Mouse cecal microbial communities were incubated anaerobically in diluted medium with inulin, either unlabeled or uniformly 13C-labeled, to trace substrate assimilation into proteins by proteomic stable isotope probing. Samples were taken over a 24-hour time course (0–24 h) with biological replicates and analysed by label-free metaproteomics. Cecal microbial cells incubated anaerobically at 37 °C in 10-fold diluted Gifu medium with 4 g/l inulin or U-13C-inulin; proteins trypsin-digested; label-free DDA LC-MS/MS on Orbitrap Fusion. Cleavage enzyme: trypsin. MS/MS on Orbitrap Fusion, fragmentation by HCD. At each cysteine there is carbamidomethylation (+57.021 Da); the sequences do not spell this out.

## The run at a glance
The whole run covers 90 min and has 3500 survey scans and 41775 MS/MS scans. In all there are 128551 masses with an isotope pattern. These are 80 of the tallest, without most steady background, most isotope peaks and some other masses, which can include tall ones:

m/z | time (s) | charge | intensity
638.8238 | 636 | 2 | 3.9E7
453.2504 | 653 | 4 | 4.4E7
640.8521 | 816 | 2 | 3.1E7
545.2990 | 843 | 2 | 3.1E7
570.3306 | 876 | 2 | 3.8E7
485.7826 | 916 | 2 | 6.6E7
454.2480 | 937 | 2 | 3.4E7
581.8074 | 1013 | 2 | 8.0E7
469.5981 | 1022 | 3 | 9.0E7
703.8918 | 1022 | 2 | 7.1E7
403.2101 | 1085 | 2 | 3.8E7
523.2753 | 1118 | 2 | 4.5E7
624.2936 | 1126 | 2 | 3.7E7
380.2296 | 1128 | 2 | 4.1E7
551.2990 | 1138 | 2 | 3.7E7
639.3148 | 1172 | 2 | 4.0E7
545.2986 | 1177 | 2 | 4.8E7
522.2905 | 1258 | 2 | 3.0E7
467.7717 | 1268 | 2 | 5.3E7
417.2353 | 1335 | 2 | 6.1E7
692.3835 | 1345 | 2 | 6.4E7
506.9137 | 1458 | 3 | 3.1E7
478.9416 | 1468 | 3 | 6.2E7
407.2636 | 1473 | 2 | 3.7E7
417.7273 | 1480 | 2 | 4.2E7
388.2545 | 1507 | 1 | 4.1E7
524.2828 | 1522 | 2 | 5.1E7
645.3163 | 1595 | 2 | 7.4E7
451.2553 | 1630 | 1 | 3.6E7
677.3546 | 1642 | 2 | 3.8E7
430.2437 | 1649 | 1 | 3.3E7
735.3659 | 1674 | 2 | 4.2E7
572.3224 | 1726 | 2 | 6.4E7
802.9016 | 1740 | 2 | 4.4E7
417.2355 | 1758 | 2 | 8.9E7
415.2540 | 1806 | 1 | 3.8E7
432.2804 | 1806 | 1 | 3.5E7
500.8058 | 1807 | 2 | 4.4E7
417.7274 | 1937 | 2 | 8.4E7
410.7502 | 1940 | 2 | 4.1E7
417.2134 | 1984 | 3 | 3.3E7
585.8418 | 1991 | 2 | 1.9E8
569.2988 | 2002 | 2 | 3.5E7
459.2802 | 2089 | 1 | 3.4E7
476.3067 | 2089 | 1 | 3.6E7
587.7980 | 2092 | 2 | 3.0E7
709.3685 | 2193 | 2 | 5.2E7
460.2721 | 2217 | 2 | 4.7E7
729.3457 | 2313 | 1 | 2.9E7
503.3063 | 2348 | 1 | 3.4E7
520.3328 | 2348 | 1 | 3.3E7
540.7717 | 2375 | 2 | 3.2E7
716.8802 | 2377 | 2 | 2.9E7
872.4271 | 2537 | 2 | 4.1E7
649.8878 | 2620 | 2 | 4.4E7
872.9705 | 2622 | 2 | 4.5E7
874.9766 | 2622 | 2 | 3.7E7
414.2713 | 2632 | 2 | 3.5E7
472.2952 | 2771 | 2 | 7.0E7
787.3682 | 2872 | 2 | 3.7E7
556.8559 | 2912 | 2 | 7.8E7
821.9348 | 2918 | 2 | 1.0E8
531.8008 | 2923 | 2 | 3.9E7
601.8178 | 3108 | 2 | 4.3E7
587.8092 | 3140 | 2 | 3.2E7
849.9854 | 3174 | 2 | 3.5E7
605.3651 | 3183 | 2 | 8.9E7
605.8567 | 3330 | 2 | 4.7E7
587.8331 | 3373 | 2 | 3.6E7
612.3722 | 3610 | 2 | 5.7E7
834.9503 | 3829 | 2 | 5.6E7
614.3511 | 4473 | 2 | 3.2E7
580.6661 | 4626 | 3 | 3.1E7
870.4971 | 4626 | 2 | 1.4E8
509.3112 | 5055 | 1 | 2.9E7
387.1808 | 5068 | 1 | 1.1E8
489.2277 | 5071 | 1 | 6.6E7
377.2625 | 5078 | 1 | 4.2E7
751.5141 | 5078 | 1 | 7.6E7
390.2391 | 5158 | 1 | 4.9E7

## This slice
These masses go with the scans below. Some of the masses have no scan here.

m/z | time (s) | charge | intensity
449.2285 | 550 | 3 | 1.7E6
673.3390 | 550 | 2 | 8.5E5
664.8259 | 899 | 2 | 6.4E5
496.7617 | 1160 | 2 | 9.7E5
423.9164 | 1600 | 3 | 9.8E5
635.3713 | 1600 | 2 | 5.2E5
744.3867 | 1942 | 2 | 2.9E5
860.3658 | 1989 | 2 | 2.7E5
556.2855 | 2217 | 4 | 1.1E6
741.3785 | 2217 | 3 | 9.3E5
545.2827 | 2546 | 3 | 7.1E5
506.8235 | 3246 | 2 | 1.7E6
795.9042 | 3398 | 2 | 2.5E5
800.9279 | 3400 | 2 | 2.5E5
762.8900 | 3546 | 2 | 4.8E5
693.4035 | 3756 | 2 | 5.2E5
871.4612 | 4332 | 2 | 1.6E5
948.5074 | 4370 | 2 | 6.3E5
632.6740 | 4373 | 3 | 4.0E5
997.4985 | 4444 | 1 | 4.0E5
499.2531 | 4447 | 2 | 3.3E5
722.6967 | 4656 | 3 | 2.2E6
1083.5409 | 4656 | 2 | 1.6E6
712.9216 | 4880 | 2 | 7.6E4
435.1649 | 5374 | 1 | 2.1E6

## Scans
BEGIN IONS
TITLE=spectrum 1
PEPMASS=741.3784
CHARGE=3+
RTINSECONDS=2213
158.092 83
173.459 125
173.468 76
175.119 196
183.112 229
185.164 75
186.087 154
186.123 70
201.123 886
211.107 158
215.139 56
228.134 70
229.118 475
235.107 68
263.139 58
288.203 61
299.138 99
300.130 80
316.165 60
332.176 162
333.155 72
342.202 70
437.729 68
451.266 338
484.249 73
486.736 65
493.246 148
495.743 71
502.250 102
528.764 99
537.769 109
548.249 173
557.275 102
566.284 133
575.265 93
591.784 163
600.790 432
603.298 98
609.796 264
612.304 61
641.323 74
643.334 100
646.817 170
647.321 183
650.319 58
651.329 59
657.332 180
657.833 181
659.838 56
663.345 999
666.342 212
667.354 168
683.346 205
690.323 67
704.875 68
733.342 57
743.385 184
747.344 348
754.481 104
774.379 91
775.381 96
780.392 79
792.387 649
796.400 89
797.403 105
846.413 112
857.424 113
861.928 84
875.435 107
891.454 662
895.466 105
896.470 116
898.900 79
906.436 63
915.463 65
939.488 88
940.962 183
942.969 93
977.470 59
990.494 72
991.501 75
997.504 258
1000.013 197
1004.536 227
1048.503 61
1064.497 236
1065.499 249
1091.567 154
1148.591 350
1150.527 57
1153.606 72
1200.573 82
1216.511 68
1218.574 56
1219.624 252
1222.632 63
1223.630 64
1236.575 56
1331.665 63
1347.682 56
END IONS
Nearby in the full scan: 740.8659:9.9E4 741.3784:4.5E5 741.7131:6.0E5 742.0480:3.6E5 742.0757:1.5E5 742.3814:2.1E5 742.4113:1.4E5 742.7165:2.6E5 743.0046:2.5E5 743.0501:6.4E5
Peak labels:
- 175.119: y1
- 288.203: y2
- 451.266: y3
- 663.345: y5
- 332.176: y5^2
- 792.387: y6
- 891.454: y7
- 1004.536: y8
- 1091.567: y9
- 1148.591: y10
- 1219.624: y11
- 1347.682: y12
- 861.928: y15^2
- 940.962: y17^2
- 997.504: y18^2
- 229.118: b2
- 342.202: b3
- 875.435: b8
- 502.250: b9^2
- 537.769: b10^2
- 1218.574: b12
- 609.796: b12^2
- 1331.665: b13
- 666.342: b13^2
- 780.392: b15^2
- 158.092: y1-NH3
- 774.379: y6-H2O
- 211.107: b2-H2O
- 857.424: b8-H2O
- 493.246: b9-H2O^2
- 528.764: b10-H2O^2
- 557.275: b11-H2O^2
- 1200.573: b12-H2O
- 600.790: b12-H2O^2
- 657.332: b13-H2O^2
- 201.123: a2
- 657.833: b13-H2O^2 13C
Proposed sequence: EVLGTHTHQAGSLVEPDYLR
P(correct): 99%

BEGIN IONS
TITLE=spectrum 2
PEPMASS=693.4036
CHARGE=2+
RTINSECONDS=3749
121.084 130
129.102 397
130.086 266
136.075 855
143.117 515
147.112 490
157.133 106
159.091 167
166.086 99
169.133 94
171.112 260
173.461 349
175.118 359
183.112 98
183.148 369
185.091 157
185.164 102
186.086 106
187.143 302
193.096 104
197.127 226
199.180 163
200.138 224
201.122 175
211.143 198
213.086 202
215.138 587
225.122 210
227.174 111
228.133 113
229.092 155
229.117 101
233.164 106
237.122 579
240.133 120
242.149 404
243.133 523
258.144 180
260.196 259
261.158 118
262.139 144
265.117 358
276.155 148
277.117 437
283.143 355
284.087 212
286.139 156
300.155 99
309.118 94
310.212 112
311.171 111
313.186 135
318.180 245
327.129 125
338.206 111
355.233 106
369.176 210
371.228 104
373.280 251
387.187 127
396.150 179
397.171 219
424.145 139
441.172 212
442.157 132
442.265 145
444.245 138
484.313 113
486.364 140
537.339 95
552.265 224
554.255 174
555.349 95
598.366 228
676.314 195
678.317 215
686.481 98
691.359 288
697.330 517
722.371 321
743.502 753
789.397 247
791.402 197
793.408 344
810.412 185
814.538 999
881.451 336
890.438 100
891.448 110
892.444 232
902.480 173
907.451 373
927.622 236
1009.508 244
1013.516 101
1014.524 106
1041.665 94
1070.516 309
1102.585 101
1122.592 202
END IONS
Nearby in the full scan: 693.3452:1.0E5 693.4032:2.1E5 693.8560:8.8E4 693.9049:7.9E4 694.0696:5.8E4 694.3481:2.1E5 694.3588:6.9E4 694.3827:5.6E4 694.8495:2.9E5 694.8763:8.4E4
Peak labels:
- 147.112: y1
- 260.196: y2
- 373.280: y3
- 486.364: y4
- 686.481: y6
- 743.502: y7
- 814.538: y8
- 927.622: y9
- 1041.665: y10
- 1013.516: b10
- 129.102: y1-H2O
- 130.086: y1-NH3
- 213.086: b2-H2O
- 327.129: b3-H2O
- 441.172: b4-H2O
- 442.157: b4-NH3
- 554.255: b5-H2O
- 1014.524: b10 13C
Proposed sequence: ETNNLAGSILLLK
P(correct): 99%

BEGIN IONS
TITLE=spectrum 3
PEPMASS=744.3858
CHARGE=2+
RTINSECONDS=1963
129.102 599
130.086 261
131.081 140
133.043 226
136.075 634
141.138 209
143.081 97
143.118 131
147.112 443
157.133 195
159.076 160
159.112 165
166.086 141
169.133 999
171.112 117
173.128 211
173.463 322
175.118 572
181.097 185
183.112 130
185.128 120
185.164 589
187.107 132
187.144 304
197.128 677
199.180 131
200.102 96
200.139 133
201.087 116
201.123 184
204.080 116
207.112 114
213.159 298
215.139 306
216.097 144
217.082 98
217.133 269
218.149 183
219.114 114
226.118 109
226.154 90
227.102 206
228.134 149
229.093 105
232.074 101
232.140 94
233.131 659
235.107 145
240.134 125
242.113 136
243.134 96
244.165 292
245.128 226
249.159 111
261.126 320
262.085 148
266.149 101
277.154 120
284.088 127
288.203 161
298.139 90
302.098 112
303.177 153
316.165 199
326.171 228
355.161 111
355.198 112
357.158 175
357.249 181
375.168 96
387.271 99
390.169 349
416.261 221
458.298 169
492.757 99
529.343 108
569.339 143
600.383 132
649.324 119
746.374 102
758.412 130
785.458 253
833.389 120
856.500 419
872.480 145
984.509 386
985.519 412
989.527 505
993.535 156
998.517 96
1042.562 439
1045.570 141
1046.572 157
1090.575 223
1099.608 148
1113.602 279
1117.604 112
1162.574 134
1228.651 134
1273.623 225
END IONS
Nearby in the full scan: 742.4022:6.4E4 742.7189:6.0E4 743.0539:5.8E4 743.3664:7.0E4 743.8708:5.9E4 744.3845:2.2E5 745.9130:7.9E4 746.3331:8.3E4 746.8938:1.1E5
Peak labels:
- 175.118: y1
- 232.140: y2
- 303.177: y3
- 416.261: y4
- 529.343: y5
- 600.383: y6
- 785.458: y8
- 856.500: y9
- 1042.562: y11
- 1113.602: y12
- 1273.623: y13
- 215.139: b2
- 375.168: b3
- 197.128: b2-H2O
- 357.158: b3-H2O
- 187.144: a2
- 133.043: C(cam) immonium
Proposed sequence: ITCAGEANAAILAGR
P(correct): 99%
Likely interfering peptide: M[+15.9949]IEINSVNNPTIK, charge 2, m/z 744.89; its peaks: y1 147.112, b2 261.126, b3 390.169, y4 458.298, y8 872.480, y10 1099.608, y11 1228.651

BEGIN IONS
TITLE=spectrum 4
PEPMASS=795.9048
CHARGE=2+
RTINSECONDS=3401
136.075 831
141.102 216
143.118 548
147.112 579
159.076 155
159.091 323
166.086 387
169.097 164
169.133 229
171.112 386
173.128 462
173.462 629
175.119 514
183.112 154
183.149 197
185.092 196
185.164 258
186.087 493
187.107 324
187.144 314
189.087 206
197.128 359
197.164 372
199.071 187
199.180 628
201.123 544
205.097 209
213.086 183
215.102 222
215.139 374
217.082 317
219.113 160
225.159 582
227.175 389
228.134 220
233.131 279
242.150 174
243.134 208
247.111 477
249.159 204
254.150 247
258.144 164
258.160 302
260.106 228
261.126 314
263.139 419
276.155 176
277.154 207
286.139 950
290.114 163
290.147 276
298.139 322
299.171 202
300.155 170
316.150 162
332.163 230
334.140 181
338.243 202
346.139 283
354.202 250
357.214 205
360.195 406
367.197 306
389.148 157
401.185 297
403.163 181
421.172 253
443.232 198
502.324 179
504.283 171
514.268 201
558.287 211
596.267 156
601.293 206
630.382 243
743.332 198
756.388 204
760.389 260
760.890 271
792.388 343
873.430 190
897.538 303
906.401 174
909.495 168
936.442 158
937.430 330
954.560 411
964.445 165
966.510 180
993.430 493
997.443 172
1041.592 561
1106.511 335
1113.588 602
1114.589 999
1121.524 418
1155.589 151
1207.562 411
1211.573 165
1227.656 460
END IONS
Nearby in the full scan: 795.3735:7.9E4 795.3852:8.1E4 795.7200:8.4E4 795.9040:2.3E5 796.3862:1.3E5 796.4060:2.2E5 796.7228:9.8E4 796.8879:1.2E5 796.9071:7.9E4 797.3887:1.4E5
Peak labels:
- 147.112: y1
- 276.155: y2
- 502.324: y4
- 630.382: y5
- 897.538: y8
- 954.560: y9
- 1041.592: y10
- 1227.656: y12
- 217.082: b2
- 421.172: b4
- 258.144: y2-H2O
- 199.071: b2-H2O
- 346.139: b3-H2O
- 403.163: b4-H2O
- 189.087: a2
Proposed sequence: DTFGESGPAVQLLEK
P(correct): 90%

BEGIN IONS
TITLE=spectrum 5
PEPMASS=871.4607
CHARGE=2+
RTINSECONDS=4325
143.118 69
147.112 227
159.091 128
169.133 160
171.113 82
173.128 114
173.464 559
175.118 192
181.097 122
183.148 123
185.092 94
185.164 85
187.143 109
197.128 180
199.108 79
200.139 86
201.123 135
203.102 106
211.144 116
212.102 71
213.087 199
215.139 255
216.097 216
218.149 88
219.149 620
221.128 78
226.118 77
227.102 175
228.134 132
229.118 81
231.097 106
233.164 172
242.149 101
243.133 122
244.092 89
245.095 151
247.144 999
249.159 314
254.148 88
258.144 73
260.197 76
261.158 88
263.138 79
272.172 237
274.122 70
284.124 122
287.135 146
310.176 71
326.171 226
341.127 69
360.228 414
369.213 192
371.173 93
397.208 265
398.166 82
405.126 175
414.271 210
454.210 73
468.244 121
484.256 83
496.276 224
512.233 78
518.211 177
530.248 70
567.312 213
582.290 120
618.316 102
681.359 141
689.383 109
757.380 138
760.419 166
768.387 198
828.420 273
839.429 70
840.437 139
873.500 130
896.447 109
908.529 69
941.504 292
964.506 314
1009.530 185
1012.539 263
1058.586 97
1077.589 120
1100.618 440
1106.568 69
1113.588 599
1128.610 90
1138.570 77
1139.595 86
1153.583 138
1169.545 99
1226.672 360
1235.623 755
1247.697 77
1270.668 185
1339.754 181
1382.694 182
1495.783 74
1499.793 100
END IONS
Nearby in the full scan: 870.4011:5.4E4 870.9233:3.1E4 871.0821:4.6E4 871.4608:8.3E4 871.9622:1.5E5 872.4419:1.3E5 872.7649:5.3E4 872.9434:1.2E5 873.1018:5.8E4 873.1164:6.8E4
Peak labels:
- 147.112: y1
- 310.176: y2
- 397.208: y3
- 681.359: y6
- 768.387: y7
- 896.447: y8
- 1009.530: y9
- 1138.570: y10
- 1235.623: y11
- 618.316: y11^2
- 1382.694: y12
- 1495.783: y13
- 247.144: b2
- 360.228: b3
- 219.149: a2
- 468.244: PELQ internal
Proposed sequence: VFIFPELQSGNISYK
P(correct): 99%

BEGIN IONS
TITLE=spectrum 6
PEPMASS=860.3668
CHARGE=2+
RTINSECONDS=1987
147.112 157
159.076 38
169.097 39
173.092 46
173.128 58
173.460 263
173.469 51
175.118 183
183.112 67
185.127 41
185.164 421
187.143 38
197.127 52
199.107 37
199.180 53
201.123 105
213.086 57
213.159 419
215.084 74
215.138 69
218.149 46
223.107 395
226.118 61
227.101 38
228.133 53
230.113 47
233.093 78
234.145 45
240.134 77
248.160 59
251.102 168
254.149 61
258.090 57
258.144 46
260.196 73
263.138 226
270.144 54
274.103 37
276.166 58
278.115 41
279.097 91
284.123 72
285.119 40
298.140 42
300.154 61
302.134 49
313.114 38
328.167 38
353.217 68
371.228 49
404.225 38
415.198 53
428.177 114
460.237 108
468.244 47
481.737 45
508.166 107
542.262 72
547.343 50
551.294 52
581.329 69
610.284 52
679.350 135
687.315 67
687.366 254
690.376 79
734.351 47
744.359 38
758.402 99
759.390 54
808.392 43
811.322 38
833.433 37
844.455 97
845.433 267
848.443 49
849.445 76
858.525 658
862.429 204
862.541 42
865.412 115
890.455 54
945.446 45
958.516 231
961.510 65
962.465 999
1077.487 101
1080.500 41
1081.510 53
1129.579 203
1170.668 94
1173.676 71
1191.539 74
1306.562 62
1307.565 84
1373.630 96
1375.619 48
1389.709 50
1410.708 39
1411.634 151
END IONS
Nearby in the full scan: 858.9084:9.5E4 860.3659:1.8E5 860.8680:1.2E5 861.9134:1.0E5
Peak labels:
- 175.118: y1
- 276.166: y2
- 404.225: y3
- 551.294: y4
- 679.350: y6
- 808.392: y7
- 865.412: y8
- 962.465: y9
- 481.737: y9^2
- 1077.487: y10
- 1191.539: y11
- 1306.562: y12
- 251.102: b2
- 945.446: y9-NH3
- 233.093: b2-H2O
- 223.107: a2
- 284.123: PGE internal
- 508.166: YDND internal
- 1307.565: y12 13C
Proposed sequence: SYYDNDPGEGAFQTR
P(correct): 99%

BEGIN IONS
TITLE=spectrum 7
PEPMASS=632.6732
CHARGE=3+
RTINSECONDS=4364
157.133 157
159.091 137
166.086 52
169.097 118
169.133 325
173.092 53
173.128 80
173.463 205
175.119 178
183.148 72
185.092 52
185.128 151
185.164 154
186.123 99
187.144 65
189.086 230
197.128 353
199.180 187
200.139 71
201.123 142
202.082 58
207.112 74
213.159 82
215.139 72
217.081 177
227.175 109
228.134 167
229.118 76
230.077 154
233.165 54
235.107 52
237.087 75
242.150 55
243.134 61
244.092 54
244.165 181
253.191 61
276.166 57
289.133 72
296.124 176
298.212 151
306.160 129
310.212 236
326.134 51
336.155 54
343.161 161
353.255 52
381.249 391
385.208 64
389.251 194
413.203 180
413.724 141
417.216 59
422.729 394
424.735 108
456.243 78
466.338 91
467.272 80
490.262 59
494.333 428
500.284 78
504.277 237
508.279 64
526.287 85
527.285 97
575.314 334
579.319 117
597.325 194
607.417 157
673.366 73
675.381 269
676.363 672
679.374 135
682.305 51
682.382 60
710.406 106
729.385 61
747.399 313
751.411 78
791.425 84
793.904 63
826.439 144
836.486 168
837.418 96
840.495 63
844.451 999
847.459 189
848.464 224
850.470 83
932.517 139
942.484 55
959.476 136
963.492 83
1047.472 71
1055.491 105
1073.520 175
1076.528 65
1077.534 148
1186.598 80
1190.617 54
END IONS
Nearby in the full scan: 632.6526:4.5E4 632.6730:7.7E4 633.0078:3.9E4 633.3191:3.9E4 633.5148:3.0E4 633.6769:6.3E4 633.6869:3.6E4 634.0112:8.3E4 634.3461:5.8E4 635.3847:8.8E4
Peak labels:
- 175.119: y1
- 276.166: y2
- 389.251: y3
- 504.277: y4
- 575.314: y5
- 676.363: y6
- 747.399: y7
- 844.451: y8
- 422.729: y8^2
- 959.476: y9
- 1073.520: y10
- 1186.598: y11
- 217.081: b2
- 413.203: b4
- 526.287: b5
- 597.325: b6
- 710.406: b7
- 186.123: y3-H2O^2
- 729.385: y7-H2O
- 826.439: y8-H2O
- 413.724: y8-H2O^2
- 296.124: b3-H2O
- 508.279: b5-H2O
- 579.319: b6-H2O
- 189.086: a2
- 385.208: a4
- 298.212: IAL internal
- 310.212: PVI internal
- 343.161: IND internal
- 381.249: PVIA internal
- 456.243: LIND internal
- 494.333: PVIAL internal
- 607.417: PVIALI internal
Proposed sequence: DTPVIALINDPATADLTR
P(correct): 99%

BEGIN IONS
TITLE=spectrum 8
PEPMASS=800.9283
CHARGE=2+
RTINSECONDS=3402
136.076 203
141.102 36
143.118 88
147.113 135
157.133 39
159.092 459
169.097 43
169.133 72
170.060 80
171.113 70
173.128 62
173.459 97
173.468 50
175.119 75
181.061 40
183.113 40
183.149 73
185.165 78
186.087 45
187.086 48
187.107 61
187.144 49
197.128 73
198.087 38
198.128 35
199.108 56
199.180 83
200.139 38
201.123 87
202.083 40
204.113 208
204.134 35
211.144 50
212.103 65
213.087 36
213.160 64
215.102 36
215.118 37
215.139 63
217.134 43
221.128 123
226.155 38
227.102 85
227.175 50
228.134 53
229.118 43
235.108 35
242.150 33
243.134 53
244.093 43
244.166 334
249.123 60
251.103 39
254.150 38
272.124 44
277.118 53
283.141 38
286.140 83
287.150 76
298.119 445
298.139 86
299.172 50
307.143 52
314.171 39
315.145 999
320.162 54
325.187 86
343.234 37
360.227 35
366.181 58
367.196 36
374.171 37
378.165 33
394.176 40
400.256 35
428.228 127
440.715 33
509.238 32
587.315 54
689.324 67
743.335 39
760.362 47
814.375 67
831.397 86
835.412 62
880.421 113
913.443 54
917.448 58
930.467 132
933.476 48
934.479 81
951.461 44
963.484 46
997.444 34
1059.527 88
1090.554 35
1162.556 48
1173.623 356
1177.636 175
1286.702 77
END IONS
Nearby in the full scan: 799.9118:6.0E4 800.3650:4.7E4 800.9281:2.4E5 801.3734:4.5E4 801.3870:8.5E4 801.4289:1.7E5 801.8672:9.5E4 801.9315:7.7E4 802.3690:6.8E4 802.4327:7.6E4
Peak labels:
- 147.113: y1
- 244.166: y2
- 343.234: y3
- 963.484: y9
- 1173.623: y11
- 587.315: y11^2
- 1286.702: y12
- 315.145: b2
- 428.228: b3
- 226.155: y2-H2O
- 298.119: b2-NH3
- 287.150: a2
- 143.118: AV-CO internal
- 169.133: VP-CO internal
- 171.113: AV internal
- 183.149: IP-CO internal
- 197.128: VP internal
- 200.139: LN-CO internal
- 202.083: NS internal
- 211.144: IP internal
- 228.134: LN internal
- 235.108: YA internal
- 242.150: QI internal
- 325.187: PLN internal
- 689.324: PLNSNY internal
- 136.076: Y immonium
- 159.092: W immonium
Proposed sequence: WQIPLNSNYAAVPK
P(correct): 90%

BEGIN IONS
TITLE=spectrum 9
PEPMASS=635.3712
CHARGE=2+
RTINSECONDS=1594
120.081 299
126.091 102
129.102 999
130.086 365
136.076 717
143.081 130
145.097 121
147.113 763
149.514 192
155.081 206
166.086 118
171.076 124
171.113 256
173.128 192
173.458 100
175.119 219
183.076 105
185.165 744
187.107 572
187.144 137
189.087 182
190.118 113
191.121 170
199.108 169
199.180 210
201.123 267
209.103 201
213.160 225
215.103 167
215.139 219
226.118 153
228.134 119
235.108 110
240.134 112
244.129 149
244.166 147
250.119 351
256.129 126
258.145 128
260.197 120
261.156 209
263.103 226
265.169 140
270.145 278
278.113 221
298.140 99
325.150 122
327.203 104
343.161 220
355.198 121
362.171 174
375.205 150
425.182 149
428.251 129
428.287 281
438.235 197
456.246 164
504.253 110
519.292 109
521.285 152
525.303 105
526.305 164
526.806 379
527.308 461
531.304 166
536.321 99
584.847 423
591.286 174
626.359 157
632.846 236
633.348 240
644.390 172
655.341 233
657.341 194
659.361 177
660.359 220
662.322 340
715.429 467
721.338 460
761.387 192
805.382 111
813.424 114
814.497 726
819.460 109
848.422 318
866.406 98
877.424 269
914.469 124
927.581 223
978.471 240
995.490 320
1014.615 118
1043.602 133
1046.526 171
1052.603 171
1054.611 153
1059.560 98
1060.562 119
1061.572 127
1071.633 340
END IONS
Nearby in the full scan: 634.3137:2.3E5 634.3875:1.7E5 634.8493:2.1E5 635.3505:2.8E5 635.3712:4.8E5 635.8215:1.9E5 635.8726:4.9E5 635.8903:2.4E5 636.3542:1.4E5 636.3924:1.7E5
Peak labels:
- 147.113: y1
- 375.205: y3
- 531.304: y4
- 644.390: y5
- 715.429: y6
- 814.497: y7
- 927.581: y8
- 1014.615: y9
- 1071.633: y10
- 536.321: y10^2
- 584.847: y11^2
- 199.108: b2
- 256.129: b3
- 343.161: b4
- 456.246: b5
- 129.102: y1-H2O
- 130.086: y1-NH3
- 1054.611: y10-NH3
- 325.150: b4-H2O
- 438.235: b5-H2O
- 171.113: a2
- 228.134: a3
- 428.251: a5
- 240.134: GSI-H2O internal
- 258.145: GSI internal
- 355.198: PGSI internal
- 525.303: PGSIVA internal
Proposed sequence: TPGSIVAIRPMK
P(correct): 99%

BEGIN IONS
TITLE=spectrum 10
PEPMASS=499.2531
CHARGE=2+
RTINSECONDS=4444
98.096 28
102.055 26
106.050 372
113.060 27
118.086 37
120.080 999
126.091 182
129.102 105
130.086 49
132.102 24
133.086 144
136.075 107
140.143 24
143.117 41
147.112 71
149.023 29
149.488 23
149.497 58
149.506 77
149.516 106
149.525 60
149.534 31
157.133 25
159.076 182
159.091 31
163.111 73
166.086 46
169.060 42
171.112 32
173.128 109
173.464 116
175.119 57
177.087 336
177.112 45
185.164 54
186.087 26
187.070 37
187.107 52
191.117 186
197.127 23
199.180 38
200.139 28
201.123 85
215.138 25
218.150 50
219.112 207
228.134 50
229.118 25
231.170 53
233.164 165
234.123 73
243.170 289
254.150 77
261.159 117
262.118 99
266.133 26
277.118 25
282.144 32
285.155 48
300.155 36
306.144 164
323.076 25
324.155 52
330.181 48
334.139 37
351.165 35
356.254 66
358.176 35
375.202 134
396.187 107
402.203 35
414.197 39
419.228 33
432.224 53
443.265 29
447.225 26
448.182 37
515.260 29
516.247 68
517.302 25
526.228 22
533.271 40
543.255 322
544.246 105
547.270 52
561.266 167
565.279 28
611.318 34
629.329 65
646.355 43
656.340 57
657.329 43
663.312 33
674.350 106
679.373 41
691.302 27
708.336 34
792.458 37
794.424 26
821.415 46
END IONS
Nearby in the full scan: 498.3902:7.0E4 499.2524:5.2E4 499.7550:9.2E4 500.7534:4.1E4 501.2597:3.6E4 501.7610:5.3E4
Peak labels:
- 106.050: y1
- 177.087: y2
- 324.155: y3
- 187.070: b2
- 300.155: b3
- 414.197: b4
- 561.266: b5
- 674.350: b6
- 821.415: b7
- 306.144: y3-H2O
- 419.228: y4-H2O
- 169.060: b2-H2O
- 282.144: b3-H2O
- 396.187: b4-H2O
- 543.255: b5-H2O
- 656.340: b6-H2O
- 102.055: a1
- 159.076: a2
- 533.271: a5
- 646.355: a6
- 143.117: GI-CO internal
- 171.112: GI internal
- 191.117: FA-CO internal
- 200.139: IN-CO internal
- 219.112: FA internal
- 228.134: IN internal
- 233.164: FI-CO internal
- 234.123: NF-CO internal
- 261.159: FI internal
- 262.118: NF internal
- 285.155: GIN internal
- 375.202: INF internal
- 432.224: GINF internal
- 120.080: F immonium
Proposed sequence: EGINFIFAS
P(correct): 99%

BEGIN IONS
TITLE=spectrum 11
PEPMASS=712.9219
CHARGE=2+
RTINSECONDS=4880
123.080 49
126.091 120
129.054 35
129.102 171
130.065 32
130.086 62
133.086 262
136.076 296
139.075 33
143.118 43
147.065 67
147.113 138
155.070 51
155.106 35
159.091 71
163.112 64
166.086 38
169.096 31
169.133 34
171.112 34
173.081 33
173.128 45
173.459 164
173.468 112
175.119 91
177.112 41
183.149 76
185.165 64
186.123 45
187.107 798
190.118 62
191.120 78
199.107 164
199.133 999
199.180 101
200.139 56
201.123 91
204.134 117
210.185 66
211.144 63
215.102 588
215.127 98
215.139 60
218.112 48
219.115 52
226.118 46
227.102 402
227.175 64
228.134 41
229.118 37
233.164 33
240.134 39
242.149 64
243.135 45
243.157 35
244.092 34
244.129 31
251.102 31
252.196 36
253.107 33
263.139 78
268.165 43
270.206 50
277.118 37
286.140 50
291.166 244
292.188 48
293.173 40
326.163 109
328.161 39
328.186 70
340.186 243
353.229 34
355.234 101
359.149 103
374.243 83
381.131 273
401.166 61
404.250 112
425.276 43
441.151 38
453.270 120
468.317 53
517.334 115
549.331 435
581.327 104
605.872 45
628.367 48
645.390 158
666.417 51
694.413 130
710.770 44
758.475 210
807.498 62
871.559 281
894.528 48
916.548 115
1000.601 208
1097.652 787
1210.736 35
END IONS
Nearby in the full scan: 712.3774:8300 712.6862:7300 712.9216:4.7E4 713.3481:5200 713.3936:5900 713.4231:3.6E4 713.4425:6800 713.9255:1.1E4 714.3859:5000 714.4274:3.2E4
Peak labels:
- 147.113: y1
- 204.134: y2
- 291.166: y3
- 404.250: y4
- 517.334: y5
- 645.390: y6
- 758.475: y7
- 871.559: y8
- 1000.601: y9
- 1097.652: y10
- 549.331: y10^2
- 1210.736: y11
- 605.872: y11^2
- 215.102: b2
- 328.186: b3
- 129.102: y1-H2O
- 130.086: y1-NH3
- 186.123: y2-H2O
- 628.367: y6-NH3
- 187.107: a2
- 340.186: LPE internal
- 355.234: LIQ internal
- 453.270: LPEL internal
- 468.317: LIQL internal
- 581.327: PELIQ internal
- 694.413: PELIQL internal
Proposed sequence: DVLPELIQLLSGK
P(correct): 99%

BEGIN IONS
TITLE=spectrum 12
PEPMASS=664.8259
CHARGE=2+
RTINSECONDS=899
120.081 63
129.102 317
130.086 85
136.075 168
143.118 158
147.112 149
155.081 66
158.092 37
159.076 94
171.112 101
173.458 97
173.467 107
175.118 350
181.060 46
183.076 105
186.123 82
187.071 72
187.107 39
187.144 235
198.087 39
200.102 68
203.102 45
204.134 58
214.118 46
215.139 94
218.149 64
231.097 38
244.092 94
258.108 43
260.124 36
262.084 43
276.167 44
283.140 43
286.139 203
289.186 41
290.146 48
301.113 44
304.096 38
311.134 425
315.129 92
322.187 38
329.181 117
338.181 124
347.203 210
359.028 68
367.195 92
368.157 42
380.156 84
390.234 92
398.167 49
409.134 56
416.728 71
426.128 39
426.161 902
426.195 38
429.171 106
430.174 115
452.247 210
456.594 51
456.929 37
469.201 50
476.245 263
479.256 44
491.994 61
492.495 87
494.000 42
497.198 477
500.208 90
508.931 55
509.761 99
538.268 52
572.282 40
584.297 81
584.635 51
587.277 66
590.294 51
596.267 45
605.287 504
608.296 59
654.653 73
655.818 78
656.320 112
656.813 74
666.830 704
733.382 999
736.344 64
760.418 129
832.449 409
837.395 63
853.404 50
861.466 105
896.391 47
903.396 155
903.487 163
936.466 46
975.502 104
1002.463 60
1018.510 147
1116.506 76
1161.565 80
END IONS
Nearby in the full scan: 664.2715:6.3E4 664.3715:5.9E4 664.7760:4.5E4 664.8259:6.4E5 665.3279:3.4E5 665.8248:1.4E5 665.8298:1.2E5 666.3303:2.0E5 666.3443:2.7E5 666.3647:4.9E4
Peak labels:
- 175.118: y1
- 276.167: y2
- 347.203: y3
- 476.245: y4
- 605.287: y5
- 733.382: y6
- 367.195: y6^2
- 832.449: y7
- 416.728: y7^2
- 903.487: y8
- 452.247: y8^2
- 1018.510: y9
- 509.761: y9^2
- 183.076: b2
- 311.134: b3
- 426.161: b4
- 497.198: b5
- 596.267: b6
- 853.404: b8
- 158.092: y1-NH3
- 587.277: y5-H2O
- 409.134: b4-NH3
- 155.081: a2
- 283.140: a3
- 398.167: a4
- 469.201: a5
- 655.818: parent-H2O^2
- 143.118: AV-CO internal
- 159.076: DA-CO internal
- 171.112: AV internal
- 187.071: DA internal
- 200.102: AQ internal
- 244.092: QD internal
- 286.139: DAV internal
- 315.129: AQD internal
- 656.320: parent-H2O^2 13C
Proposed sequence: [-17.0265]-QAQDAVKEEATR
P(correct): 99%

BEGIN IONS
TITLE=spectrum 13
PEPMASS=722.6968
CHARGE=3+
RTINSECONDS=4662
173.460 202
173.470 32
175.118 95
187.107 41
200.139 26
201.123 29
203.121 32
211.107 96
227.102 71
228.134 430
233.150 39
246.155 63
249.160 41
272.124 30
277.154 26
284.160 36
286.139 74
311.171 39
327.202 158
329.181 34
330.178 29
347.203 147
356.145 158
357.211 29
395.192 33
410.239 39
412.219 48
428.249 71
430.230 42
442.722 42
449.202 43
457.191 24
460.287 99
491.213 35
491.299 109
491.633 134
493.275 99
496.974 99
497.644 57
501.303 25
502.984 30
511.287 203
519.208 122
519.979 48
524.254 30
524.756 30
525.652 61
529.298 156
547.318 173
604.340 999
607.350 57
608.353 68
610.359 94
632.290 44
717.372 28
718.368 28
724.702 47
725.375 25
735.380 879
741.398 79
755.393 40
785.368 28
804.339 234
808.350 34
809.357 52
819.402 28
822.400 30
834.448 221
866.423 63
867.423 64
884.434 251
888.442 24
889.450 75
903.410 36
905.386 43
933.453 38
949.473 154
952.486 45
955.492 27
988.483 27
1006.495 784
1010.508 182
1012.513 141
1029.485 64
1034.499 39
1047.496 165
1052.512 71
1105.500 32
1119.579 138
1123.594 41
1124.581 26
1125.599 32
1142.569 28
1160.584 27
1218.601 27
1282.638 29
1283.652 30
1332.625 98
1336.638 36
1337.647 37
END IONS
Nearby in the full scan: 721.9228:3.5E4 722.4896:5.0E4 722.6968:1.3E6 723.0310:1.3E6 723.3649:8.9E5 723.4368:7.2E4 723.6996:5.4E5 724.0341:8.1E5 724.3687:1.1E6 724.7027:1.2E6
Peak labels:
- 175.118: y1
- 246.155: y2
- 347.203: y3
- 460.287: y4
- 547.318: y5
- 604.340: y6
- 735.380: y7
- 834.448: y8
- 949.473: y9
- 1006.495: y10
- 1119.579: y11
- 1282.638: y12
- 228.134: b2
- 327.202: b3
- 428.249: b4
- 529.298: b5
- 755.393: b7
- 884.434: b8
- 1047.496: b9
- 1160.584: b10
- 1332.625: b12
- 330.178: y3-NH3
- 717.372: y7-H2O
- 988.483: y10-H2O
- 211.107: b2-NH3
- 410.239: b4-H2O
- 511.287: b5-H2O
- 866.423: b8-H2O
- 1029.485: b9-H2O
- 1142.569: b10-H2O
- 200.139: a2
- 501.303: a5
- 201.123: VT internal
- 227.102: PE internal
- 249.160: YL-CO internal
- 272.124: GDV internal
- 277.154: YL internal
- 286.139: LGD internal
- 311.171: QVT-H2O internal
- 329.181: QVT internal
- 356.145: PEE internal
- 430.230: QVTT internal
- 449.202: YLGD internal
- 457.191: TPEE internal
- 519.208: PEEY internal
- 632.290: PEEYL internal
- 867.423: b8-H2O 13C
- 1283.652: y12 13C
Proposed sequence: VQVTTPEEYLGDVMGSITAR
P(correct): 99%

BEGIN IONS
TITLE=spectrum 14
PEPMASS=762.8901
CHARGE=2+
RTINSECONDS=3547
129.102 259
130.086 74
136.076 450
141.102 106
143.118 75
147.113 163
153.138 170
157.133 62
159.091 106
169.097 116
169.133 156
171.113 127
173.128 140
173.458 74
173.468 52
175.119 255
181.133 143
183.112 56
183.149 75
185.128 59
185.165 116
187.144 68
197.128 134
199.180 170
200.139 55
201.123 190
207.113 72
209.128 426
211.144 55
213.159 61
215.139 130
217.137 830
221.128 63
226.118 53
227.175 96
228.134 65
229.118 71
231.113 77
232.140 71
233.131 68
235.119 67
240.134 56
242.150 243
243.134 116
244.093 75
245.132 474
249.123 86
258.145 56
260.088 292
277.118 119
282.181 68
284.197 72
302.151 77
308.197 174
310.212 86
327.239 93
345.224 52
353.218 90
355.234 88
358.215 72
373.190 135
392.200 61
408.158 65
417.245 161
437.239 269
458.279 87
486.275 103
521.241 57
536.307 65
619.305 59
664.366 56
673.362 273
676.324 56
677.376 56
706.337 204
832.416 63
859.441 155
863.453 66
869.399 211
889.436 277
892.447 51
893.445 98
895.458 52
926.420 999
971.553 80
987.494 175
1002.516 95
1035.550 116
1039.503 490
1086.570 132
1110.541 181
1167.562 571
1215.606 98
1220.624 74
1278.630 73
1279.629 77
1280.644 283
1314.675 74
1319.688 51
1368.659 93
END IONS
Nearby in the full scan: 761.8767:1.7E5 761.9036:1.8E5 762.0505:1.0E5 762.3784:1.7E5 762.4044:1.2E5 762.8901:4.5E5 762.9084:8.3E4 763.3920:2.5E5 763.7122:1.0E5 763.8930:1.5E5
Peak labels:
- 175.119: y1
- 345.224: y3
- 676.324: y6
- 832.416: y8
- 889.436: y9
- 1002.516: y10
- 1278.630: y12
- 245.132: b2
- 392.200: b3
- 521.241: b4
- 217.137: a2
- 1279.629: y12 13C
Proposed sequence: IMFEIGGVSEDVAR picked at isotope +2
P(correct): 80%
Alternative assignments: other (20%)

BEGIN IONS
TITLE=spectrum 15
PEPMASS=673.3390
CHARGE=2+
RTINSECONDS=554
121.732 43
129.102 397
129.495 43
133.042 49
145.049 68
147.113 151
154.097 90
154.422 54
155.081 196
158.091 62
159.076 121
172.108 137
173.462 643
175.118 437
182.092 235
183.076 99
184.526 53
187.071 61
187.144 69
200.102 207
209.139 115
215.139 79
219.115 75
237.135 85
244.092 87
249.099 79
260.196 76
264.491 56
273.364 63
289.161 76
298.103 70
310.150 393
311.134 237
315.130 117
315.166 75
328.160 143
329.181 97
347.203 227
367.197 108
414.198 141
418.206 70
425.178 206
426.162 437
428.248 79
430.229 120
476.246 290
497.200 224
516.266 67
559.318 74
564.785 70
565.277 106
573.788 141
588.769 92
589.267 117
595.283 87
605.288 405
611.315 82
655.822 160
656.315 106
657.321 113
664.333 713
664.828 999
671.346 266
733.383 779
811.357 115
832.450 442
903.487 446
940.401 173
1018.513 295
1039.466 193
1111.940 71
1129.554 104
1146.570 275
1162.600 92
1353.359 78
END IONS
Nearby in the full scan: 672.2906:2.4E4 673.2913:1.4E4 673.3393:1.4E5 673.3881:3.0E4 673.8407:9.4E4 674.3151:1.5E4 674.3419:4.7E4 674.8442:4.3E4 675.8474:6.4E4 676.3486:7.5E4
Against scan 12, this peptide measures about 17.03 Da heavier. The peaks in common include scan 12's y3, y4, y5, y6, y6^2, y7, y8 and y9. Moved by the same mass: that scan's b2 to 200.102, b3 to 328.160.
Peak labels:
- 175.118: y1
- 347.203: y3
- 476.246: y4
- 605.288: y5
- 733.383: y6
- 367.197: y6^2
- 832.450: y7
- 903.487: y8
- 1018.513: y9
- 1146.570: y10
- 573.788: y10^2
- 200.102: b2
- 328.160: b3
- 158.091: y1-NH3
- 1129.554: y10-NH3
- 564.785: y10-H2O^2
- 565.277: y10-NH3^2
- 182.092: b2-H2O
- 183.076: b2-NH3
- 310.150: b3-H2O
- 311.134: b3-NH3
- 425.178: b4-H2O
- 426.162: b4-NH3
- 497.200: b5-NH3
- 595.283: b6-H2O
- 172.108: a2
- 664.333: parent-H2O^2
- 664.828: parent-NH3^2
- 159.076: DA-CO internal
- 187.071: DA internal
- 244.092: QD internal
- 315.130: AQD internal
- 414.198: QDAV internal
- 428.248: AVKE internal
Proposed sequence: QAQDAVKEEATR
P(correct): 99%

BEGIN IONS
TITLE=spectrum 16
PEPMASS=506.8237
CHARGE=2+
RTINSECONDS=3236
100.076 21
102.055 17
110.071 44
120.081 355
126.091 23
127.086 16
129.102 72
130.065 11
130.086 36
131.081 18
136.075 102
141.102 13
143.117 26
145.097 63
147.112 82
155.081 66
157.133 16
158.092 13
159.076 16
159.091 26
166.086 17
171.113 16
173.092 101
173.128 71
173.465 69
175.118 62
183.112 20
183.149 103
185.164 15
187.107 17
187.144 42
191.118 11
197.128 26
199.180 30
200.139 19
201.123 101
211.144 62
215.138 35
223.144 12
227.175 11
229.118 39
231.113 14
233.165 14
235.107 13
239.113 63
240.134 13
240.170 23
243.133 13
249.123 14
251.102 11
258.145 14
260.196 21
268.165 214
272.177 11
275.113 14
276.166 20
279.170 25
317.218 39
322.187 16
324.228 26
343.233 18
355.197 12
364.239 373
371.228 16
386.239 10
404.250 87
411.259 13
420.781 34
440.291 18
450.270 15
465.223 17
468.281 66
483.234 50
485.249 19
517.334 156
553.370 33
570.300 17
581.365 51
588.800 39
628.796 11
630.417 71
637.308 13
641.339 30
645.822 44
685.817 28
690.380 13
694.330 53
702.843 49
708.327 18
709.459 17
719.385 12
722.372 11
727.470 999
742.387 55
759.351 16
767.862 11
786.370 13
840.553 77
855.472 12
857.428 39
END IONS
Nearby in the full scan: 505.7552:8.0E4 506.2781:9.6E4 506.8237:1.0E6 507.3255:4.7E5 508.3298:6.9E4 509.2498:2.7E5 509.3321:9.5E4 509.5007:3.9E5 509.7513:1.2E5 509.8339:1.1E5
Peak labels:
- 147.112: y1
- 260.196: y2
- 317.218: y3
- 404.250: y4
- 517.334: y5
- 630.417: y6
- 727.470: y7
- 364.239: y7^2
- 840.553: y8
- 420.781: y8^2
- 173.092: b2
- 129.102: y1-H2O
- 130.086: y1-NH3
- 386.239: y4-H2O
- 709.459: y7-H2O
- 155.081: b2-H2O
- 268.165: b3-H2O
- 145.097: a2
- 143.117: GI-CO internal
- 171.113: GI internal
- 173.128: LS-CO internal
- 183.112: LS-H2O internal
- 183.149: IP-CO internal
- 187.144: TI-CO internal
- 197.128: TI-H2O internal
- 199.180: IL-CO internal
- 201.123: LS internal
- 211.144: IP internal
- 215.138: TI internal
- 227.175: IL internal
- 240.134: LSG-H2O internal
- 258.145: LSG internal
- 324.228: IPI internal
- 371.228: ILSG internal
- 411.259: PILS internal
- 468.281: PILSG internal
- 581.365: PILSGI internal
Proposed sequence: ATIPILSGIK
P(correct): 99%

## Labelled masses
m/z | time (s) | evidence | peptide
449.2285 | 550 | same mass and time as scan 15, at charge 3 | QAQDAVKEEATR
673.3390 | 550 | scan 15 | QAQDAVKEEATR
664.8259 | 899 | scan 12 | [-17.0265]-QAQDAVKEEATR
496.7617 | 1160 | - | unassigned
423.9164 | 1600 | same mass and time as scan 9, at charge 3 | TPGSIVAIRPMK
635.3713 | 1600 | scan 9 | TPGSIVAIRPMK
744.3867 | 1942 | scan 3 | ITCAGEANAAILAGR
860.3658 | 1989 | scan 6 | SYYDNDPGEGAFQTR
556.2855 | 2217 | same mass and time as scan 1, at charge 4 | EVLGTHTHQAGSLVEPDYLR
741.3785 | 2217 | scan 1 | EVLGTHTHQAGSLVEPDYLR
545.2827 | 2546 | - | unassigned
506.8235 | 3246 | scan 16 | ATIPILSGIK
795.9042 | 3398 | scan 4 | DTFGESGPAVQLLEK
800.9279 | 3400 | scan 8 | WQIPLNSNYAAVPK
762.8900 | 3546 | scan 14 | IMFEIGGVSEDVAR picked at isotope +2 (uncertain)
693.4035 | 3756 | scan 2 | ETNNLAGSILLLK
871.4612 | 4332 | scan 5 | VFIFPELQSGNISYK
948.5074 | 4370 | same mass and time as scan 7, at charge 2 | DTPVIALINDPATADLTR
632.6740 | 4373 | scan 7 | DTPVIALINDPATADLTR
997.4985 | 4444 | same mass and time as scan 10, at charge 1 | EGINFIFAS
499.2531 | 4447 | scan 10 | EGINFIFAS
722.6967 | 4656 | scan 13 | VQVTTPEEYLGDVMGSITAR
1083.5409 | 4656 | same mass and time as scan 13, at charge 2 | VQVTTPEEYLGDVMGSITAR
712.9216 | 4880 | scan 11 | DVLPELIQLLSGK
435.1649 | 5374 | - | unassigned